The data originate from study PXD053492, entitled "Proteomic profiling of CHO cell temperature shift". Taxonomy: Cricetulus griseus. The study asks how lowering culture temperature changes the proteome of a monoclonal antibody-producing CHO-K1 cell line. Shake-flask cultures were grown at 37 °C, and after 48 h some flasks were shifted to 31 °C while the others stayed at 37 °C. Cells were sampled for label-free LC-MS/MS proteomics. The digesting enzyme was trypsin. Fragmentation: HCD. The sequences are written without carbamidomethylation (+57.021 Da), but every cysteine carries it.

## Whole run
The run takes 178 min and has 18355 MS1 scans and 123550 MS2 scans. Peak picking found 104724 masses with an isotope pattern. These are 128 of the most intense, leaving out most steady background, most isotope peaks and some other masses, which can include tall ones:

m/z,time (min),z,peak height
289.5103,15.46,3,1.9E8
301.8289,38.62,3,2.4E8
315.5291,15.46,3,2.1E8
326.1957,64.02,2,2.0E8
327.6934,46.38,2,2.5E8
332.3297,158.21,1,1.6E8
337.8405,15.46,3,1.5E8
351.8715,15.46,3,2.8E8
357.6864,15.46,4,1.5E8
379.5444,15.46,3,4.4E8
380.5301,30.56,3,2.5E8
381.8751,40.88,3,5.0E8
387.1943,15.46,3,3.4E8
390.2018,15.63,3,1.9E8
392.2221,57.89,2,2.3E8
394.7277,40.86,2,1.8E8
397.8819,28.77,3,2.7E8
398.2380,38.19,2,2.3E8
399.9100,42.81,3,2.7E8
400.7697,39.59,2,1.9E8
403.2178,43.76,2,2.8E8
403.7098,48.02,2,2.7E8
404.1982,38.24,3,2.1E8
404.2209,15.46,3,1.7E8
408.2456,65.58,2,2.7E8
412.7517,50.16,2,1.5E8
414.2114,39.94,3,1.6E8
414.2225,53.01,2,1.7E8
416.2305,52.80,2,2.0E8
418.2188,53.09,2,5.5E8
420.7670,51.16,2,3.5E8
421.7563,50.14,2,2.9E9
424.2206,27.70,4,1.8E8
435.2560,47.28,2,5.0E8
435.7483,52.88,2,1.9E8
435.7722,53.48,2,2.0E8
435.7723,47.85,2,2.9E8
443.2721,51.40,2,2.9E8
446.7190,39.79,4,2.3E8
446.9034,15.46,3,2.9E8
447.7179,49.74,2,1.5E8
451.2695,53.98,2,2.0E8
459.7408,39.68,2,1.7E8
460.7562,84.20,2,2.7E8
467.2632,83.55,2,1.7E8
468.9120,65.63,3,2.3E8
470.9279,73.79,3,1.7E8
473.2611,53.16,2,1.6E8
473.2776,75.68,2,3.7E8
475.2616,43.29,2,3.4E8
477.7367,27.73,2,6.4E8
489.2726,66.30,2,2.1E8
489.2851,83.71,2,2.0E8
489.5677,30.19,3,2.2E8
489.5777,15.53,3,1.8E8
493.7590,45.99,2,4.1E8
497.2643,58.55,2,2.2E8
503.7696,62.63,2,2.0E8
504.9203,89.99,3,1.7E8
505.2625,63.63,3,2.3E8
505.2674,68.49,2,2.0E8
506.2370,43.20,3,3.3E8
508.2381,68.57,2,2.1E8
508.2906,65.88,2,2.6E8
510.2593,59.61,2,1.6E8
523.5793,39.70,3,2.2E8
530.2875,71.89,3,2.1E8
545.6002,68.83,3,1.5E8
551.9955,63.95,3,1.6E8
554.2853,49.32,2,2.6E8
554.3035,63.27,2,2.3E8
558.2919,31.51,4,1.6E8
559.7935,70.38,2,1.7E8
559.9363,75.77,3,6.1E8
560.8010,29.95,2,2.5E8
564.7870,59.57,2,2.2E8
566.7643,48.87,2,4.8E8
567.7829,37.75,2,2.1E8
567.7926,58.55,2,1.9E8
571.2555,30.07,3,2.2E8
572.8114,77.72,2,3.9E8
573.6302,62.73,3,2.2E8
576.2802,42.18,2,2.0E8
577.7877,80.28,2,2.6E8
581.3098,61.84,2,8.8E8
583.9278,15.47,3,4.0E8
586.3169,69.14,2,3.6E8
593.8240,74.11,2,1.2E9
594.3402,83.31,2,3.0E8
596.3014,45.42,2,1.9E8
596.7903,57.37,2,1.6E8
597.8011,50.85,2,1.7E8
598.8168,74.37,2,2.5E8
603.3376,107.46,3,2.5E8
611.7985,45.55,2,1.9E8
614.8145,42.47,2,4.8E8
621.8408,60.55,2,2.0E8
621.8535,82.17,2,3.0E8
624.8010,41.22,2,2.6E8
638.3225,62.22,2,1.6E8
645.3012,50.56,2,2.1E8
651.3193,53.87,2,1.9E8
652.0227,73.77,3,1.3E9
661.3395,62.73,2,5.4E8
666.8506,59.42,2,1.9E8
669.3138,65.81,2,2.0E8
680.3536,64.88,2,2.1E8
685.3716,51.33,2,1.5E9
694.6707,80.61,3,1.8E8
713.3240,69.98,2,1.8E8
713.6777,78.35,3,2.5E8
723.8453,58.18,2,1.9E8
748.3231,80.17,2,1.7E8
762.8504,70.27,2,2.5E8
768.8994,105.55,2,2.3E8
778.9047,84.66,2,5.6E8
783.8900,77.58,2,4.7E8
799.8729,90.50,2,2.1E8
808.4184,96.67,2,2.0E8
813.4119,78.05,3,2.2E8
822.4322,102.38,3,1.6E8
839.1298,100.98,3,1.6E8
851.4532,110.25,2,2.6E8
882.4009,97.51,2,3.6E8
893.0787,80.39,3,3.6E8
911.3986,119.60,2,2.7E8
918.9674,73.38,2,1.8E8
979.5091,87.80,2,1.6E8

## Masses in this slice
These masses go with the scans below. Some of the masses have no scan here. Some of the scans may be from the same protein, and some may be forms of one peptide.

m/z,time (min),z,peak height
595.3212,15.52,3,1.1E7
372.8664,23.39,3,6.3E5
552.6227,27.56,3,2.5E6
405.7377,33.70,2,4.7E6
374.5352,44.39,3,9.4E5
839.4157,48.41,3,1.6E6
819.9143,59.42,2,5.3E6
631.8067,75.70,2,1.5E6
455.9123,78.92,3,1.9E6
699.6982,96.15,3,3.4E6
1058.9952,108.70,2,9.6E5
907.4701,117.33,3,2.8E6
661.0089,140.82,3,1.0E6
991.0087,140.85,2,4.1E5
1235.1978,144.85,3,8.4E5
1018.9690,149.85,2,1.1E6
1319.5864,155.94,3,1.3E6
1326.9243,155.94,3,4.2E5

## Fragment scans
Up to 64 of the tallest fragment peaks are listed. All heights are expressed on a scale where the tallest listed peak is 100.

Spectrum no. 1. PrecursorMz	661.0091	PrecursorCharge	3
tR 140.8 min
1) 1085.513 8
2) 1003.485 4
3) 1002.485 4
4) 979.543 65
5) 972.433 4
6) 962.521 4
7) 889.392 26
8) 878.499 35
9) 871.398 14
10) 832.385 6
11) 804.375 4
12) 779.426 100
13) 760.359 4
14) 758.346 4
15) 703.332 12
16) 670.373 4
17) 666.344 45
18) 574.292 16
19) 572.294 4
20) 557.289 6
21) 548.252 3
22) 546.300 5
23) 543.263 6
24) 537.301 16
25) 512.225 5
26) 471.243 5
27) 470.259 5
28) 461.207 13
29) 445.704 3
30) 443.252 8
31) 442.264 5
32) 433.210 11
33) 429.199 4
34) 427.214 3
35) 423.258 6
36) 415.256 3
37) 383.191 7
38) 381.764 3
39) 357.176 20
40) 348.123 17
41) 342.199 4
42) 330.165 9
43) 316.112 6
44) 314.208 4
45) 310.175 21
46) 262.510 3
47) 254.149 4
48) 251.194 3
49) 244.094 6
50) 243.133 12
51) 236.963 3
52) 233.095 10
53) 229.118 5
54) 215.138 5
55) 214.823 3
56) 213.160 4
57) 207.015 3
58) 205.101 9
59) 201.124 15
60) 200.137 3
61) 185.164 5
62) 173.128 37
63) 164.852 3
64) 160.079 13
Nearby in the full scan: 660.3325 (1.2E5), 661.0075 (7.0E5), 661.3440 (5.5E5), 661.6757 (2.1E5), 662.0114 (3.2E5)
Candidates:
  MTDLLEEGITVIENIYK (firm, 99%)
Peaks accounted for:
310.175	y2
423.258	y3
537.301	y4
666.344	y5
779.426	y6
878.499	y7
979.543	y8
233.095	b2
348.123	b3
461.207	b4
574.292	b5
703.332	b6
832.385	b7
889.392	b8
1002.485	b9
962.521	y8-NH3
871.398	b8-H2O
1085.513	b10-H2O
205.101	a2
433.210	a4
804.375	a7
173.128	internal-TV-CO
185.164	internal-VI-CO
201.124	internal-TV
213.160	internal-VI
215.138	internal-IT
229.118	internal-DL
243.133	internal-LE
244.094	internal-EN
314.208	internal-ITV
316.112	internal-EEG
330.165	internal-TDL
357.176	internal-IEN
429.199	internal-LEEG
443.252	internal-TDLL
470.259	internal-IENI
471.243	internal-DLLE
1003.485	b9 isotope

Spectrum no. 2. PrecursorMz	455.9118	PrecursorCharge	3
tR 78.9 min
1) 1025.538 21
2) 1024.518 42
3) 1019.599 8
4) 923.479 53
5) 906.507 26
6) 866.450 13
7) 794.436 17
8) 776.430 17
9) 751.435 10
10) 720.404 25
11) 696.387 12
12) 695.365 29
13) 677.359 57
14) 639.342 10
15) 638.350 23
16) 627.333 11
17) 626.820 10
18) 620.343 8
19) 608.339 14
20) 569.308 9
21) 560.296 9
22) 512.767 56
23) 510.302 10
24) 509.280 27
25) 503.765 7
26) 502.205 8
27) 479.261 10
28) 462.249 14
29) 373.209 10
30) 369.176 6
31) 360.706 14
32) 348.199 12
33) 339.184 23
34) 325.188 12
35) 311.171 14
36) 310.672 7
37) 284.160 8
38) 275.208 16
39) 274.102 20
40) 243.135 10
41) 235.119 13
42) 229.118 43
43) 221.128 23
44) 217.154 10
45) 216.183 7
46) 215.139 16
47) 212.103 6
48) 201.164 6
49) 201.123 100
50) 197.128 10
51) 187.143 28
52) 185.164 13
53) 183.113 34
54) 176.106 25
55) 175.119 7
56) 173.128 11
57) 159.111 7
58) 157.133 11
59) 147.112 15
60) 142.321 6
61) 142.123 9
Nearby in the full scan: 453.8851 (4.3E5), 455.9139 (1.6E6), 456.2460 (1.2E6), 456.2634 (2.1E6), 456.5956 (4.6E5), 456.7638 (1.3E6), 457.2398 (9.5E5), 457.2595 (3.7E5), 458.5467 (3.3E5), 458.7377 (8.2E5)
Candidates:
  LDLTGDLESFKK (firm, 99%)
Peaks accounted for:
147.112	y1
275.208	y2
638.350	y5
751.435	y6
866.450	y7
923.479	y8
462.249	y8^2+
1024.518	y9
512.767	y9^2+
569.308	y10^2+
626.820	y11^2+
229.118	b2
620.343	y5-H2O
310.672	y5-H2O^2+
311.171	y5-NH3^2+
503.765	y9-H2O^2+
560.296	y10-H2O^2+
201.123	a2
187.143	internal-LT-CO
197.128	internal-LT-H2O
215.139	internal-LT
243.135	internal-LE
274.102	internal-TGD

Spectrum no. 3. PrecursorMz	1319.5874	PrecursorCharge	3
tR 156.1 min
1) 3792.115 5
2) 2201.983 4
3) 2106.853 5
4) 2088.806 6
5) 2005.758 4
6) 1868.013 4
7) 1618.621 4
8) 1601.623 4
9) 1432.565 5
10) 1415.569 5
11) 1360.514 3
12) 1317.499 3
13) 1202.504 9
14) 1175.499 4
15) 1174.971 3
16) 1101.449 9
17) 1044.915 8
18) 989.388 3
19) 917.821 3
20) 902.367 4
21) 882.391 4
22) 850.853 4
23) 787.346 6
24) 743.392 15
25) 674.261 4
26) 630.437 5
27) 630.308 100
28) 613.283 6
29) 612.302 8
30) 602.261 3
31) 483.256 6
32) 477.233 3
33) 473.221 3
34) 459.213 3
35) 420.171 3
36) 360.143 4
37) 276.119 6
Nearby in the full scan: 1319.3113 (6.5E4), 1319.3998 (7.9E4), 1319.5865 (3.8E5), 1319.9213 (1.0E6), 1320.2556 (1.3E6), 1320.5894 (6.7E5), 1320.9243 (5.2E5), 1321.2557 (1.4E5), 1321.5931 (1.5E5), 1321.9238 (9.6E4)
Candidates:
  GGVDTDELDSNVDDWEEETIEFFVTEEIIPLGSQE (good, 90%)
Peaks accounted for:
276.119	y2
420.171	y4
630.308	y6
743.392	y7
674.261	b7
787.346	b8
902.367	b9
989.388	b10
1202.504	b12
1432.565	b14
1618.621	b15
2005.758	b18
612.302	y6-H2O
613.283	y6-NH3
1601.623	b15-NH3
2088.806	b19-H2O
473.221	internal-EETI
477.233	internal-FVTE
483.256	internal-PLGSQ

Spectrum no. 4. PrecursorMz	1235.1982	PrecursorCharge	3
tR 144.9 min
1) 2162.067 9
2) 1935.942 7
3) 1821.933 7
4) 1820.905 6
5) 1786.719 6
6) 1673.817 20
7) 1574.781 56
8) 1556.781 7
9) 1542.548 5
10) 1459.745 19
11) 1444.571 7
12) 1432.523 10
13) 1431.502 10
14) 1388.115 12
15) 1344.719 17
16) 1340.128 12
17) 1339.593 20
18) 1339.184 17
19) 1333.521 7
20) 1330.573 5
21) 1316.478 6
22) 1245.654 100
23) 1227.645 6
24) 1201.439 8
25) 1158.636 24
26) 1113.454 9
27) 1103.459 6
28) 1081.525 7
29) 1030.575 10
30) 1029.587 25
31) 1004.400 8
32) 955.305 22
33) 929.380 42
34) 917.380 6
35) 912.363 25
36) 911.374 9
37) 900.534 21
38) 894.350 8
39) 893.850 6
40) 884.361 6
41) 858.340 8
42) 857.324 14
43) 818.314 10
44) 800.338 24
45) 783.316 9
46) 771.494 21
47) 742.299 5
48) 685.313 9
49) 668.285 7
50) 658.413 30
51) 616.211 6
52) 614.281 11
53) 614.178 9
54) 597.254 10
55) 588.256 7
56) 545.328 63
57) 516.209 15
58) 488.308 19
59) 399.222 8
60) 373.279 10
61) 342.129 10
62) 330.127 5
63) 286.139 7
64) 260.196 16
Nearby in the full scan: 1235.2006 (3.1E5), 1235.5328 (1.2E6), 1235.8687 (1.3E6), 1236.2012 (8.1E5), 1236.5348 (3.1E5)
Candidates:
  ALENGEADEPSFS[+79.9663]DPEDFVDDVSEEELLGDILK (fair, 80%)
  ALENGEADEPS[+79.9663]FSDPEDFVDDVSEEELLGDILK (speculative, 15%)
Peaks accounted for (first sequence):
260.196	y2
373.279	y3
488.308	y4
545.328	y5
658.413	y6
771.494	y7
900.534	y8
1029.587	y9
1158.636	y10
1245.654	y11
1344.719	y12
1459.745	y13
1574.781	y14
1673.817	y15
1820.905	y16
1935.942	y17
2162.067	y19
1081.525	y19^2+
1339.593	y23^2+
1388.115	y24^2+
614.281	b6
685.313	b7
800.338	b8
929.380	b9
1113.454	b11
1542.548	b14
1227.645	y11-H2O
1556.781	y14-H2O
1330.573	y23-H2O^2+
597.254	b6-NH3
668.285	b7-NH3
783.316	b8-NH3
911.374	b9-H2O
912.363	b9-NH3
1444.571	b14-H3PO4
286.139	internal-LGD
330.127	internal-VDD
342.129	internal-DEP
399.222	internal-LLGD

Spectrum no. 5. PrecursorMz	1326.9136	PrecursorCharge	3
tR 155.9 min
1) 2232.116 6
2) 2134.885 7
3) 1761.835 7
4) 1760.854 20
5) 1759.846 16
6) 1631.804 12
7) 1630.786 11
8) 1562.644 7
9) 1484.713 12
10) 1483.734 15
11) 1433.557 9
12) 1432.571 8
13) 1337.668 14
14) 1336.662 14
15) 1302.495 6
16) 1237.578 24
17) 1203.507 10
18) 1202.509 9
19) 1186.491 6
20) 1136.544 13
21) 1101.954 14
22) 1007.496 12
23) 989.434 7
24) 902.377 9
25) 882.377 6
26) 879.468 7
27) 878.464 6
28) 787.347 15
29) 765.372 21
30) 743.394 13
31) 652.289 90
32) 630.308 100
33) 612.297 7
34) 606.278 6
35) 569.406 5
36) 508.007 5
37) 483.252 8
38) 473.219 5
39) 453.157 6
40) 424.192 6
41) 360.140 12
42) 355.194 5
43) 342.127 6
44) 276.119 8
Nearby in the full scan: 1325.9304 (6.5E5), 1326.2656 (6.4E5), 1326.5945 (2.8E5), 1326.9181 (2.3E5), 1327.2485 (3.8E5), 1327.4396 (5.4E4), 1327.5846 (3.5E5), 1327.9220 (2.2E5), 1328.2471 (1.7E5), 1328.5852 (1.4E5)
Candidates:
  GGVDTDELDSNVDDWEEETIEFFVTEEIIPLGSQE + a sodium ion in place of a proton (+21.982 Da) (site open) (tentative, 40%)
Peaks accounted for:
276.119	y2
630.308	y6
743.394	y7
1007.496	y9
1136.544	y10
1237.578	y11
1336.662	y12
1483.734	y13
1630.786	y14
1759.846	y15
787.347	b8
902.377	b9
1202.509	b12
1432.571	b14
612.297	y6-H2O
342.127	internal-EET-H2O
360.140	internal-EET
483.252	internal-PLGSQ
1203.507	b12 isotope
1337.668	y12 isotope
1760.854	y15 isotope

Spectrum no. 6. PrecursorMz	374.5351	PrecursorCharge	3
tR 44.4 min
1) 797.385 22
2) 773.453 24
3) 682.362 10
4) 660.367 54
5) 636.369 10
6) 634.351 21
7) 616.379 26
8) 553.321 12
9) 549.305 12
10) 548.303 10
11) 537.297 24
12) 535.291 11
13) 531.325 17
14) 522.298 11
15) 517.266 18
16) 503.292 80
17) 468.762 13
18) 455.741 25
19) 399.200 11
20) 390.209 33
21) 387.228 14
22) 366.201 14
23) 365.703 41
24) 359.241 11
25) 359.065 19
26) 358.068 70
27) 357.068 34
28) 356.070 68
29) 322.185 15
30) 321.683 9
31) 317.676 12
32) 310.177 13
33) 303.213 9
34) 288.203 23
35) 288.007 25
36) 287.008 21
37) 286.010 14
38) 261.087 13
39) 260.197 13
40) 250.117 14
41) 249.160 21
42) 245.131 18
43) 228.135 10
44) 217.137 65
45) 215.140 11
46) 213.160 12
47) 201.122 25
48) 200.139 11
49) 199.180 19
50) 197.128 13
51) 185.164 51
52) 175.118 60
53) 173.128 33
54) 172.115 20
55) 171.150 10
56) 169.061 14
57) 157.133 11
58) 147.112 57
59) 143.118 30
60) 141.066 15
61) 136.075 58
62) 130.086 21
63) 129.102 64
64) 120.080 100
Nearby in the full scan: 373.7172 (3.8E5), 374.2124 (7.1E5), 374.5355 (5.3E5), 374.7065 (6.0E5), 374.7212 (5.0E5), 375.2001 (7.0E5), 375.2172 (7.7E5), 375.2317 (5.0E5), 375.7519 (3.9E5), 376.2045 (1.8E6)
Candidates:
  ANYLELDRK (firm, 99%)
Peaks accounted for:
147.112	y1
303.213	y2
531.325	y4
660.367	y5
773.453	y6
387.228	y6^2+
468.762	y7^2+
129.102	y1-H2O
130.086	y1-NH3
321.683	y5-H2O^2+
517.266	y8-NH3^2+
169.061	b2-NH3
136.075	immonium Y

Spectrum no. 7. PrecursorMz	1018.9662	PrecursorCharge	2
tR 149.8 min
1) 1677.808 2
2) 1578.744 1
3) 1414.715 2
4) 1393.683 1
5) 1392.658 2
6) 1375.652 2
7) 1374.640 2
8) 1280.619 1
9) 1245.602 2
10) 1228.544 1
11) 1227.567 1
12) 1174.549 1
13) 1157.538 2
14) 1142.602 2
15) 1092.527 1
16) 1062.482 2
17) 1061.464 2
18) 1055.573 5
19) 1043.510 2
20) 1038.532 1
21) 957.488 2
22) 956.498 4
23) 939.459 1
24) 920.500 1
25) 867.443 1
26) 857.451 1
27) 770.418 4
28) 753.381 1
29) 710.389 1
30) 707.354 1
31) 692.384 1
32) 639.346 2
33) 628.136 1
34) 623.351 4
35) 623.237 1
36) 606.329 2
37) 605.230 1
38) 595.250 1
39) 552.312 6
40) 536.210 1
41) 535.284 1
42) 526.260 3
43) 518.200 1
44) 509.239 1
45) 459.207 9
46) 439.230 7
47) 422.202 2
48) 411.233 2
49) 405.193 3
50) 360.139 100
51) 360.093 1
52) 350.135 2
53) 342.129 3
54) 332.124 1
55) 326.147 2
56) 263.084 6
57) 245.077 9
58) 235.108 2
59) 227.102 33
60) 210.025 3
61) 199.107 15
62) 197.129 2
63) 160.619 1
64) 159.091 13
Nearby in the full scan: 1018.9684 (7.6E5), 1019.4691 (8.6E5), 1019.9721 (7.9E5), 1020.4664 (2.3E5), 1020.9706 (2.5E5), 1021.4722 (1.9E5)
Candidates:
  DFSWSPGGNIIAFWVPED (firm, 99%)
Peaks accounted for:
263.084	y2
360.139	y3
459.207	y4
1414.715	y13
350.135	b3
536.210	b4
623.237	b5
1061.464	b10
1174.549	b11
1245.602	b12
1392.658	b13
1578.744	b14
1677.808	b15
245.077	y2-H2O
342.129	y3-H2O
332.124	b3-H2O
518.200	b4-H2O
605.230	b5-H2O
1157.538	b11-NH3
1227.567	b12-H2O
1228.544	b12-NH3
1374.640	b13-H2O
1375.652	b13-NH3
235.108	a2
595.250	a5
197.129	internal-VP
199.107	internal-PE-CO
227.102	internal-PE
326.147	internal-PGGN
405.193	internal-AFW
439.230	internal-PGGNI
552.312	internal-PGGNII
159.091	immonium W

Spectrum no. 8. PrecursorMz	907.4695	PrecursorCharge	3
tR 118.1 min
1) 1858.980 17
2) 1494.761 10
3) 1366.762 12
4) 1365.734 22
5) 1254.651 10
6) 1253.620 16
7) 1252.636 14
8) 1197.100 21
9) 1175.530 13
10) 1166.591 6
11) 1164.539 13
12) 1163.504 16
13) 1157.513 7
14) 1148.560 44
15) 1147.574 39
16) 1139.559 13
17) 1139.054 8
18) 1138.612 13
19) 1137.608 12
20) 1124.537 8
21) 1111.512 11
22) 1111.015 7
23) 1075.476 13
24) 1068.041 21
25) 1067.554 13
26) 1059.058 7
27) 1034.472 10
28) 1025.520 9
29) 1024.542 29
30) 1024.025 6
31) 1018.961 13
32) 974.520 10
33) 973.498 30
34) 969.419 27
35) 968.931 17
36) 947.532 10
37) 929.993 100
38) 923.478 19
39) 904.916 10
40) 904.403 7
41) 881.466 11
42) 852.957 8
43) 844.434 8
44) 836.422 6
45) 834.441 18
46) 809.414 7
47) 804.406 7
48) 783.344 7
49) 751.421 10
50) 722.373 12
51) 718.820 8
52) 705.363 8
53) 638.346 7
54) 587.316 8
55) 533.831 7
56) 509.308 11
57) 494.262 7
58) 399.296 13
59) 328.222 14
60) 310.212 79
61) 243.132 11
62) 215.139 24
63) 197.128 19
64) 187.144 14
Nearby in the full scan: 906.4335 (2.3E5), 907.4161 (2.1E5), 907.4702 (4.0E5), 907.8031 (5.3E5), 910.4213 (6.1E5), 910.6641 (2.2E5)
Relative to scan 2, the neutral mass is about 1354.67 Da heavier. Recurring here: scan 2's y5, y6 and y8.
Candidates:
  LTLVCSTSPGPLELDLTGDLESFKK (firm, 99%)
Peaks accounted for:
509.308	y4
638.346	y5
751.421	y6
923.478	y8
1024.542	y9
1137.608	y10
1252.636	y11
1365.734	y12
1494.761	y13
852.957	y15^2+
881.466	y16^2+
1858.980	y17
929.993	y17^2+
973.498	y18^2+
1024.025	y19^2+
1067.554	y20^2+
1147.574	y21^2+
1197.100	y22^2+
1253.620	y23^2+
215.139	b2
328.222	b3
587.316	b5
1139.054	y21-NH3^2+
197.128	b2-H2O
310.212	b3-H2O
844.434	b8-H2O
187.144	a2
243.132	internal-LE
494.262	internal-PGPLE
1138.612	y10 isotope
1139.559	y21-NH3^2+ isotope

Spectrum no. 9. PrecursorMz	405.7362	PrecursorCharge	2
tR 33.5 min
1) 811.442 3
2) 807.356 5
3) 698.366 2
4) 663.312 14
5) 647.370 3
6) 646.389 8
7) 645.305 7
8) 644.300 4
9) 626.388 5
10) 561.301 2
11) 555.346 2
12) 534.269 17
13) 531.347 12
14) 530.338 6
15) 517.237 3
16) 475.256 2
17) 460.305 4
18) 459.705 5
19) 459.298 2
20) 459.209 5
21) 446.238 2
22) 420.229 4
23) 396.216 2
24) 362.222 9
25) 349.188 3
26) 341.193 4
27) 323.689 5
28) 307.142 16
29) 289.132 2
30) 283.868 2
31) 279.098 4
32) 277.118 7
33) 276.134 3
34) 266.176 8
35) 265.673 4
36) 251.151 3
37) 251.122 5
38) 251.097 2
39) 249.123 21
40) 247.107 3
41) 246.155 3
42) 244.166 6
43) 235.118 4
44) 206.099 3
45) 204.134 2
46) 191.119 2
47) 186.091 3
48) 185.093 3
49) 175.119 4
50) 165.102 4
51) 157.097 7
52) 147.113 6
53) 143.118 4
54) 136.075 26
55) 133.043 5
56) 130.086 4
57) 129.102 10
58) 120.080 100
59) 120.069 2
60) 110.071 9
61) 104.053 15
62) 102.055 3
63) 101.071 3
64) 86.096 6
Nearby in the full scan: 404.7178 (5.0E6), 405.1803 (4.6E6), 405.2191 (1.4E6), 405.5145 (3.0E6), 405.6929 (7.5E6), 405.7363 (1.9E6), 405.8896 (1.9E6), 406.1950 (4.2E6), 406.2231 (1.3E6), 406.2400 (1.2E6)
Candidates:
  SPATPLPK (good, 90%)
Peaks accounted for:
147.113	y1
244.166	y2
555.346	y5
626.388	y6
362.222	y7^2+
185.093	b2
129.102	y1-H2O
130.086	y1-NH3
157.097	a2
86.096	immonium L/I

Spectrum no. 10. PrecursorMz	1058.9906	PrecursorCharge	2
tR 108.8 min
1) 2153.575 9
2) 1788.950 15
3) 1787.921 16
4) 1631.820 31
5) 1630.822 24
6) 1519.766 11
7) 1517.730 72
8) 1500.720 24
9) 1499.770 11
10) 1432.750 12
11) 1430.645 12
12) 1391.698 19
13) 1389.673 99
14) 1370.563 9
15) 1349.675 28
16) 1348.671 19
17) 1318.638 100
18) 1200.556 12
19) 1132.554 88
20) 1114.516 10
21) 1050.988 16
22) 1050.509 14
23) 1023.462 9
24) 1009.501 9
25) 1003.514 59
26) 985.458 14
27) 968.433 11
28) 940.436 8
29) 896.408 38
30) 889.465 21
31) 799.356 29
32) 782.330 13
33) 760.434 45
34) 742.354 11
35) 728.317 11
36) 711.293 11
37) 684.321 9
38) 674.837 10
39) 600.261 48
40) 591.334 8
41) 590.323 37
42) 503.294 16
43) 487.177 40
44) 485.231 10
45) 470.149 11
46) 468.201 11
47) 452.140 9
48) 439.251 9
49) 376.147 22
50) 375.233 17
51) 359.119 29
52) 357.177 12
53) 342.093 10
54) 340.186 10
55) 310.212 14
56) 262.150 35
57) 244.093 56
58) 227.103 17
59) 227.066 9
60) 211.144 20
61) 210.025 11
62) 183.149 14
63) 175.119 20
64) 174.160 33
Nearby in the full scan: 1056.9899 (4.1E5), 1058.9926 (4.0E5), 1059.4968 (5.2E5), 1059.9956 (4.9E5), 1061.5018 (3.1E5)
Candidates:
  DQDQLQAWENEGLSQISR (firm, 99%)
Peaks accounted for:
175.119	y1
262.150	y2
375.233	y3
503.294	y4
590.323	y5
760.434	y7
889.465	y8
1003.514	y9
1132.554	y10
1318.638	y11
1389.673	y12
1517.730	y13
1630.822	y14
244.093	b2
359.119	b3
487.177	b4
600.261	b5
728.317	b6
799.356	b7
1500.720	y13-NH3
227.066	b2-NH3
342.093	b3-NH3
470.149	b4-NH3
711.293	b6-NH3
782.330	b7-NH3
357.177	internal-DQL
485.231	internal-QDQL
1631.820	y14 isotope

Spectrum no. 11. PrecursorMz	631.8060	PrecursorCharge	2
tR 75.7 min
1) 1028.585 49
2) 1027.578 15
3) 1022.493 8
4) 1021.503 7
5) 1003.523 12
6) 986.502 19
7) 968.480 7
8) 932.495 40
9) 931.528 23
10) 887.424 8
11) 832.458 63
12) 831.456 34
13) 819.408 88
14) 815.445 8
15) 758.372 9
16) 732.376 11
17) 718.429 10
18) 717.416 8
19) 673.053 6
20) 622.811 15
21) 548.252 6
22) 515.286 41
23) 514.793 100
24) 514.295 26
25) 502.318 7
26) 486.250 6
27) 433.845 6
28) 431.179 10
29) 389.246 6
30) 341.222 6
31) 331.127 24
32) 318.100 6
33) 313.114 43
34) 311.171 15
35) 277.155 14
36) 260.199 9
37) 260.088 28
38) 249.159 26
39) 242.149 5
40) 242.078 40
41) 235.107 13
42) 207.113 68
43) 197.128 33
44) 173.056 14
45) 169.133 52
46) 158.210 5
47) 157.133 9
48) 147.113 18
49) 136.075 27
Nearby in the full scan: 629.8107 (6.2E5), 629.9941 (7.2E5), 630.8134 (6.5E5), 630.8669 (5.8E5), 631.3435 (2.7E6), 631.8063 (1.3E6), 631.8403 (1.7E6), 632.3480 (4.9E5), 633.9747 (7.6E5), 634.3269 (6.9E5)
Candidates:
  DGSAISDDLLEK (firm, 99%)
Peaks accounted for:
147.113	y1
389.246	y3
502.318	y4
732.376	y6
819.408	y7
932.495	y8
1003.523	y9
173.056	b2
260.088	b3
331.127	b4
986.502	y9-NH3
242.078	b3-H2O
313.114	b4-H2O
622.811	parent-H2O^2+
431.179	internal-ISDD

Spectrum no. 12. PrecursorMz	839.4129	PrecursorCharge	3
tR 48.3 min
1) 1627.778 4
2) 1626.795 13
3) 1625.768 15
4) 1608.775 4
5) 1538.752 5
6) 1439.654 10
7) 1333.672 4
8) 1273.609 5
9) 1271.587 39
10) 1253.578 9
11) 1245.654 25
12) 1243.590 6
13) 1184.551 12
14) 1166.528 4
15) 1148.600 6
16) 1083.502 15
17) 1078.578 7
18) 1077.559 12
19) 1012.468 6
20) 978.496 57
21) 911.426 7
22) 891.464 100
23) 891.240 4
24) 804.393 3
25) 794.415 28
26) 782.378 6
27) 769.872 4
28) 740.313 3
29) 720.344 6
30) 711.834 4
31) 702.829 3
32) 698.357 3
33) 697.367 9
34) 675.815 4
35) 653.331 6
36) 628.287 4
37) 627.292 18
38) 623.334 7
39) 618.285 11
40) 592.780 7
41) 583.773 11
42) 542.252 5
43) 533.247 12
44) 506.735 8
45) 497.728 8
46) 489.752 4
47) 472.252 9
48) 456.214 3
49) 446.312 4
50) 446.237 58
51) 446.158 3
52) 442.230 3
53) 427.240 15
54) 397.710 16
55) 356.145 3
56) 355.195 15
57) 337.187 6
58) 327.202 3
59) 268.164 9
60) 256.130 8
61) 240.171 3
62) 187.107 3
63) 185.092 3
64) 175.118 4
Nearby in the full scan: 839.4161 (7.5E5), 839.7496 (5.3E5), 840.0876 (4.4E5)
Candidates:
  RAAQPEEETATSPAVSPPPQPAER (firm, 99%)
Peaks accounted for:
175.118	y1
472.252	y4
697.367	y6
794.415	y7
397.710	y7^2+
891.464	y8
446.237	y8^2+
978.496	y9
489.752	y9^2+
1077.559	y10
1148.600	y11
1245.654	y12
623.334	y12^2+
427.240	b4
653.331	b6
782.378	b7
911.426	b8
456.214	b8^2+
1012.468	b9
506.735	b9^2+
1083.502	b10
542.252	b10^2+
1184.551	b11
592.780	b11^2+
1271.587	b12
1439.654	b14
720.344	b14^2+
1538.752	b15
769.872	b15^2+
1625.768	b16
497.728	b9-H2O^2+
533.247	b10-H2O^2+
1166.528	b11-H2O
583.773	b11-H2O^2+
1253.578	b12-H2O
627.292	b12-H2O^2+
675.815	b13-H2O^2+
711.834	b14-NH3^2+
804.393	b16-H2O^2+
1243.590	a12
185.092	internal-SP
187.107	internal-VS
256.130	internal-SPA
268.164	internal-PAV
355.195	internal-SPAV
356.145	internal-PEE

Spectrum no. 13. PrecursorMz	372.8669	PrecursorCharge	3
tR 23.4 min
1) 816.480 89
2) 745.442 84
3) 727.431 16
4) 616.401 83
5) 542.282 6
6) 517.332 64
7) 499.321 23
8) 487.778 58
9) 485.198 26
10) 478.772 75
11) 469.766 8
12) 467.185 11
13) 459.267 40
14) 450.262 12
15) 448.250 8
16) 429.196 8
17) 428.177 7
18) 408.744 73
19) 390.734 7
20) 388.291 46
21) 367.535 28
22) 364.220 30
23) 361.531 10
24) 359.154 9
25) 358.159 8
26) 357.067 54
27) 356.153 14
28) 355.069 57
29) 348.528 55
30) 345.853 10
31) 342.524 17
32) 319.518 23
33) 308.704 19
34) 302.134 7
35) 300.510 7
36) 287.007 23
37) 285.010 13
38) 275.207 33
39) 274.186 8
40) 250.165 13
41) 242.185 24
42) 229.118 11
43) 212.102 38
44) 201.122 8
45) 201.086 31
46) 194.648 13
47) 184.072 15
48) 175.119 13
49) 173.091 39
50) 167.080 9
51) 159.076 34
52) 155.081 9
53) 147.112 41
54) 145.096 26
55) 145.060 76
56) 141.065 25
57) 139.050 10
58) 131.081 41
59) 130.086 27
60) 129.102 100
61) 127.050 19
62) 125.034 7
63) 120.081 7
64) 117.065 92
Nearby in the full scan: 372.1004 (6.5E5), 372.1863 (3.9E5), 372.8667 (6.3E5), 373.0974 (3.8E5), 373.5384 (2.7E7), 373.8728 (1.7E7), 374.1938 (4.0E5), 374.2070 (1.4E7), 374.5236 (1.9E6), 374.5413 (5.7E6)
Candidates:
  SAQEPSEKLK (firm, 99%)
Peaks accounted for:
147.112	y1
388.291	y3
194.648	y3^2+
517.332	y4
159.076	b2
129.102	y1-H2O
130.086	y1-NH3
242.185	y2-H2O
499.321	y4-H2O
250.165	y4-H2O^2+
141.065	b2-H2O
131.081	a2

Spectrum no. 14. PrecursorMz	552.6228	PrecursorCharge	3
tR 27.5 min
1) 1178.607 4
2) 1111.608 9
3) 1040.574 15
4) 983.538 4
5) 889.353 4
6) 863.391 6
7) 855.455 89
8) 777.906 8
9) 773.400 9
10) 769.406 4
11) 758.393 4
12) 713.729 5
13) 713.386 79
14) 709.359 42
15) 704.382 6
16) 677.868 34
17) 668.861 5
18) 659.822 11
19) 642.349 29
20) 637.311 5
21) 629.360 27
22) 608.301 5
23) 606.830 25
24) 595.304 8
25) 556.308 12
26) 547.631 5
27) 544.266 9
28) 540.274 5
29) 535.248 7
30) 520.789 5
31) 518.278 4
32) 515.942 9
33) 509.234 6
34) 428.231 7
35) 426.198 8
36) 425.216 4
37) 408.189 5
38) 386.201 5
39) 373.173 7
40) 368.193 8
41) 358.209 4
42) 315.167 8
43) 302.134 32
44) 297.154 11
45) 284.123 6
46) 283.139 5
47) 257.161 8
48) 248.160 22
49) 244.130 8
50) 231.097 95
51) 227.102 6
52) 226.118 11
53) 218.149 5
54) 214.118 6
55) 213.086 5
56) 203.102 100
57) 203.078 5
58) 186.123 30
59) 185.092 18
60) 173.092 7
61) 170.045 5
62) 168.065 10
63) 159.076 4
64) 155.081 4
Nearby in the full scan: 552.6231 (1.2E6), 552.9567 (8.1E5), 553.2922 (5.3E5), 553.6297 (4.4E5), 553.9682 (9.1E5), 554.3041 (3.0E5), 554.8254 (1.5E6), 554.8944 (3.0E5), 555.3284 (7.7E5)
Candidates:
  TEAAATAGKPEPNAVTK (firm, 99%)
Peaks accounted for:
248.160	y2
629.360	y6
855.455	y8
428.231	y8^2+
1040.574	y10
520.789	y10^2+
1111.608	y11
556.308	y11^2+
606.830	y12^2+
642.349	y13^2+
677.868	y14^2+
713.386	y15^2+
777.906	y16^2+
231.097	b2
302.134	b3
373.173	b4
668.861	y14-H2O^2+
704.382	y15-H2O^2+
213.086	b2-H2O
284.123	b3-H2O
426.198	b5-H2O
203.102	a2
155.081	internal-AT-H2O
173.092	internal-AT
186.123	internal-GK
214.118	internal-AAA
226.118	internal-AAT-H2O
227.102	internal-PE
244.130	internal-AAT
257.161	internal-AGK
283.139	internal-PNA
315.167	internal-AAAT
358.209	internal-TAGK
386.201	internal-NAVT
509.234	internal-PEPNA
608.301	internal-PEPNAV

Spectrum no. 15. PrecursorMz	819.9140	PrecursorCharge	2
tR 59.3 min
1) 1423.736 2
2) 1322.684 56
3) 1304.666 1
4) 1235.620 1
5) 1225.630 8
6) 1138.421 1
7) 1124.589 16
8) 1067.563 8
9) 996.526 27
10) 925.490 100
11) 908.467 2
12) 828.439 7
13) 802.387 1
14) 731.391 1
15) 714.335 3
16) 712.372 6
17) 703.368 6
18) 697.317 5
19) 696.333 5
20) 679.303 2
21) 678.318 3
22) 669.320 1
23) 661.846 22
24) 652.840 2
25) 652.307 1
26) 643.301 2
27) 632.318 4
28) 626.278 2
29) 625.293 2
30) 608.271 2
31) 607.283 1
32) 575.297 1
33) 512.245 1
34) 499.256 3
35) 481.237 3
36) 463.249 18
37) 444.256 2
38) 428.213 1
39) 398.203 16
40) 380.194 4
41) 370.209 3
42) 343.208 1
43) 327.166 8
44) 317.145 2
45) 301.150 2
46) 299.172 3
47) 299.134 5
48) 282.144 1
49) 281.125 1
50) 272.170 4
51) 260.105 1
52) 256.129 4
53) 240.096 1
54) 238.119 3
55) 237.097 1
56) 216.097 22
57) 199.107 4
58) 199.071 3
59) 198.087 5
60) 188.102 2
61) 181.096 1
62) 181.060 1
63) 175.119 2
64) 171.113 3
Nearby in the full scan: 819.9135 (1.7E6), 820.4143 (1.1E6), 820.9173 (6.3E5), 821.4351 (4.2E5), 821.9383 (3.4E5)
Candidates:
  NTTPTGAAPPVGMTAPR (firm, 99%)
Peaks accounted for:
175.119	y1
272.170	y2
343.208	y3
444.256	y4
575.297	y5
632.318	y6
731.391	y7
828.439	y8
925.490	y9
463.249	y9^2+
996.526	y10
1067.563	y11
1124.589	y12
1225.630	y13
1322.684	y14
661.846	y14^2+
1423.736	y15
712.372	y15^2+
216.097	b2
317.145	b3
643.301	b7
714.335	b8
908.467	y9-NH3
1304.666	y14-H2O
652.840	y14-H2O^2+
703.368	y15-H2O^2+
198.087	b2-H2O
199.071	b2-NH3
299.134	b3-H2O
625.293	b7-H2O
626.278	b7-NH3
696.333	b8-H2O
697.317	b8-NH3
188.102	a2
171.113	internal-TP-CO
181.096	internal-TP-H2O
199.107	internal-TP
238.119	internal-PTG-H2O
256.129	internal-PTG
301.150	internal-TGAA
327.166	internal-PTGA
398.203	internal-PTGAA

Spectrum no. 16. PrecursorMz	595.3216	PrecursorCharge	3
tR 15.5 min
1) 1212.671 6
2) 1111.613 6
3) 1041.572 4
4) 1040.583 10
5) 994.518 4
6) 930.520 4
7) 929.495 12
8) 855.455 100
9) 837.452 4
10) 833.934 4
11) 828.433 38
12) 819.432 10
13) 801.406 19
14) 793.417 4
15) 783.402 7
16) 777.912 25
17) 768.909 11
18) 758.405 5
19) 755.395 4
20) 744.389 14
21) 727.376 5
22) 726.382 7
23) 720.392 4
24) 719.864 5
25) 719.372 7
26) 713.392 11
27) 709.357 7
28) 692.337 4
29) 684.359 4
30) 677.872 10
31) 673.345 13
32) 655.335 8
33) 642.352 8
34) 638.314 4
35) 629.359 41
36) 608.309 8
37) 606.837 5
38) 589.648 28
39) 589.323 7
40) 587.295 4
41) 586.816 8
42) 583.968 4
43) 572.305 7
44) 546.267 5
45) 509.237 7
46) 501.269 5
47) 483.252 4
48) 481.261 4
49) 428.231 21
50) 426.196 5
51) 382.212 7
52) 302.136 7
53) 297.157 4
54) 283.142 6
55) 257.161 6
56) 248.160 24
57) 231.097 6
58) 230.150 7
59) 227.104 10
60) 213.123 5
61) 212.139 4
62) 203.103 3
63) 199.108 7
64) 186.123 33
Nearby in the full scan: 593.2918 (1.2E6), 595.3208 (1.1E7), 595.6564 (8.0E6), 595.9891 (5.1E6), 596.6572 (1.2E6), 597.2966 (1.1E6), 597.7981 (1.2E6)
Compared with scan 14, the neutral mass is about 128.10 Da heavier. Shared peaks include scan 14's y8^2+, y10, y11, y12^2+, y13^2+, y14^2+, y15^2+ and y16^2+. Moved by the same mass: scan 14's b4 to 501.269 (b5 here).
Candidates:
  KTEAAATAGKPEPNAVTK (firm, 99%)
Peaks accounted for:
248.160	y2
629.359	y6
758.405	y7
855.455	y8
428.231	y8^2+
1040.583	y10
1111.613	y11
1212.671	y12
606.837	y12^2+
642.352	y13^2+
677.872	y14^2+
713.392	y15^2+
777.912	y16^2+
828.433	y17^2+
230.150	b2
501.269	b5
572.305	b6
673.345	b7
744.389	b8
801.406	b9
929.495	b10
719.372	b15^2+
768.909	b16^2+
819.432	b17^2+
837.452	y8-H2O
212.139	b2-H2O
213.123	b2-NH3
483.252	b5-H2O
655.335	b7-H2O
726.382	b8-H2O
727.376	b8-NH3
783.402	b9-H2O
589.323	parent-H2O^3+
589.648	parent-NH3^3+
186.123	internal-GK
199.108	internal-PE-CO
203.103	internal-TE-CO
227.104	internal-PE
231.097	internal-TE
257.161	internal-AGK
283.142	internal-PNA
302.136	internal-TEA
382.212	internal-PNAV
509.237	internal-PEPNA
608.309	internal-PEPNAV

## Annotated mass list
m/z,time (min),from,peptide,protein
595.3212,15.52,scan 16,KTEAAATAGKPEPNAVTK,Map4
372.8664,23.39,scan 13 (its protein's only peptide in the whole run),SAQEPSEKLK,ATPase family AAA domain-containing protein 2 (A0A9J7GL84) (rests on one peptide)
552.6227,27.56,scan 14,TEAAATAGKPEPNAVTK,Map4
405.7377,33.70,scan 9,SPATPLPK,Map4
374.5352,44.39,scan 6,ANYLELDRK,Stxbp3
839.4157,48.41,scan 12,RAAQPEEETATSPAVSPPPQPAER,Eif3b
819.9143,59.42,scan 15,NTTPTGAAPPVGMTAPR,Map4
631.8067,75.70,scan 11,DGSAISDDLLEK,Nln
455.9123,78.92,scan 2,LDLTGDLESFKK,Arhgdia
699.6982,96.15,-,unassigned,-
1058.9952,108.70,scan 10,DQDQLQAWENEGLSQISR,Uap1
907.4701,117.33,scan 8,LTLVCSTSPGPLELDLTGDLESFKK,Arhgdia
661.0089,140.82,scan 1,MTDLLEEGITVIENIYK,Stxbp3
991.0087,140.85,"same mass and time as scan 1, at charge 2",MTDLLEEGITVIENIYK,Stxbp3
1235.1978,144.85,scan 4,ALENGEADEPSFS[+79.9663]DPEDFVDDVSEEELLGDILK (site uncertain),Eif3b
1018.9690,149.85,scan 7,DFSWSPGGNIIAFWVPED,Eif3b
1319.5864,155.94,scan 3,GGVDTDELDSNVDDWEEETIEFFVTEEIIPLGSQE,Eif3b
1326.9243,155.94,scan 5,GGVDTDELDSNVDDWEEETIEFFVTEEIIPLGSQE + a sodium ion in place of a proton (+21.982 Da) (site open) (only a guess),"Eif3b, if the peptide is right"

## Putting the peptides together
- Scans 1 and 6: 2 peptides of Syntaxin-binding protein 3 (Stxbp3, G3IK27). These scans cover residues 51-67 and 519-527 of its 593 residues.
- Scans 2 and 8: 2 peptides of Rho GDP-dissociation inhibitor 1 (Arhgdia, G3GXB0). These scans cover residues 75-99 of its 204 residues.
- Scans 3, 4, 7 and 12: 4 peptides of Eukaryotic translation initiation factor 3 subunit B (Eif3b, A0A3L7HQ14). These scans cover residues 62-85, 129-161, 456-473 and 767-801 of its 801 residues. Scan 5 may belong here too.
- Scans 9, 14, 15 and 16: 4 peptides of Microtubule-associated protein (Map4, A0A8C2LVF8). These scans cover residues 786-793, 833-849 and 920-937 of its 1112 residues.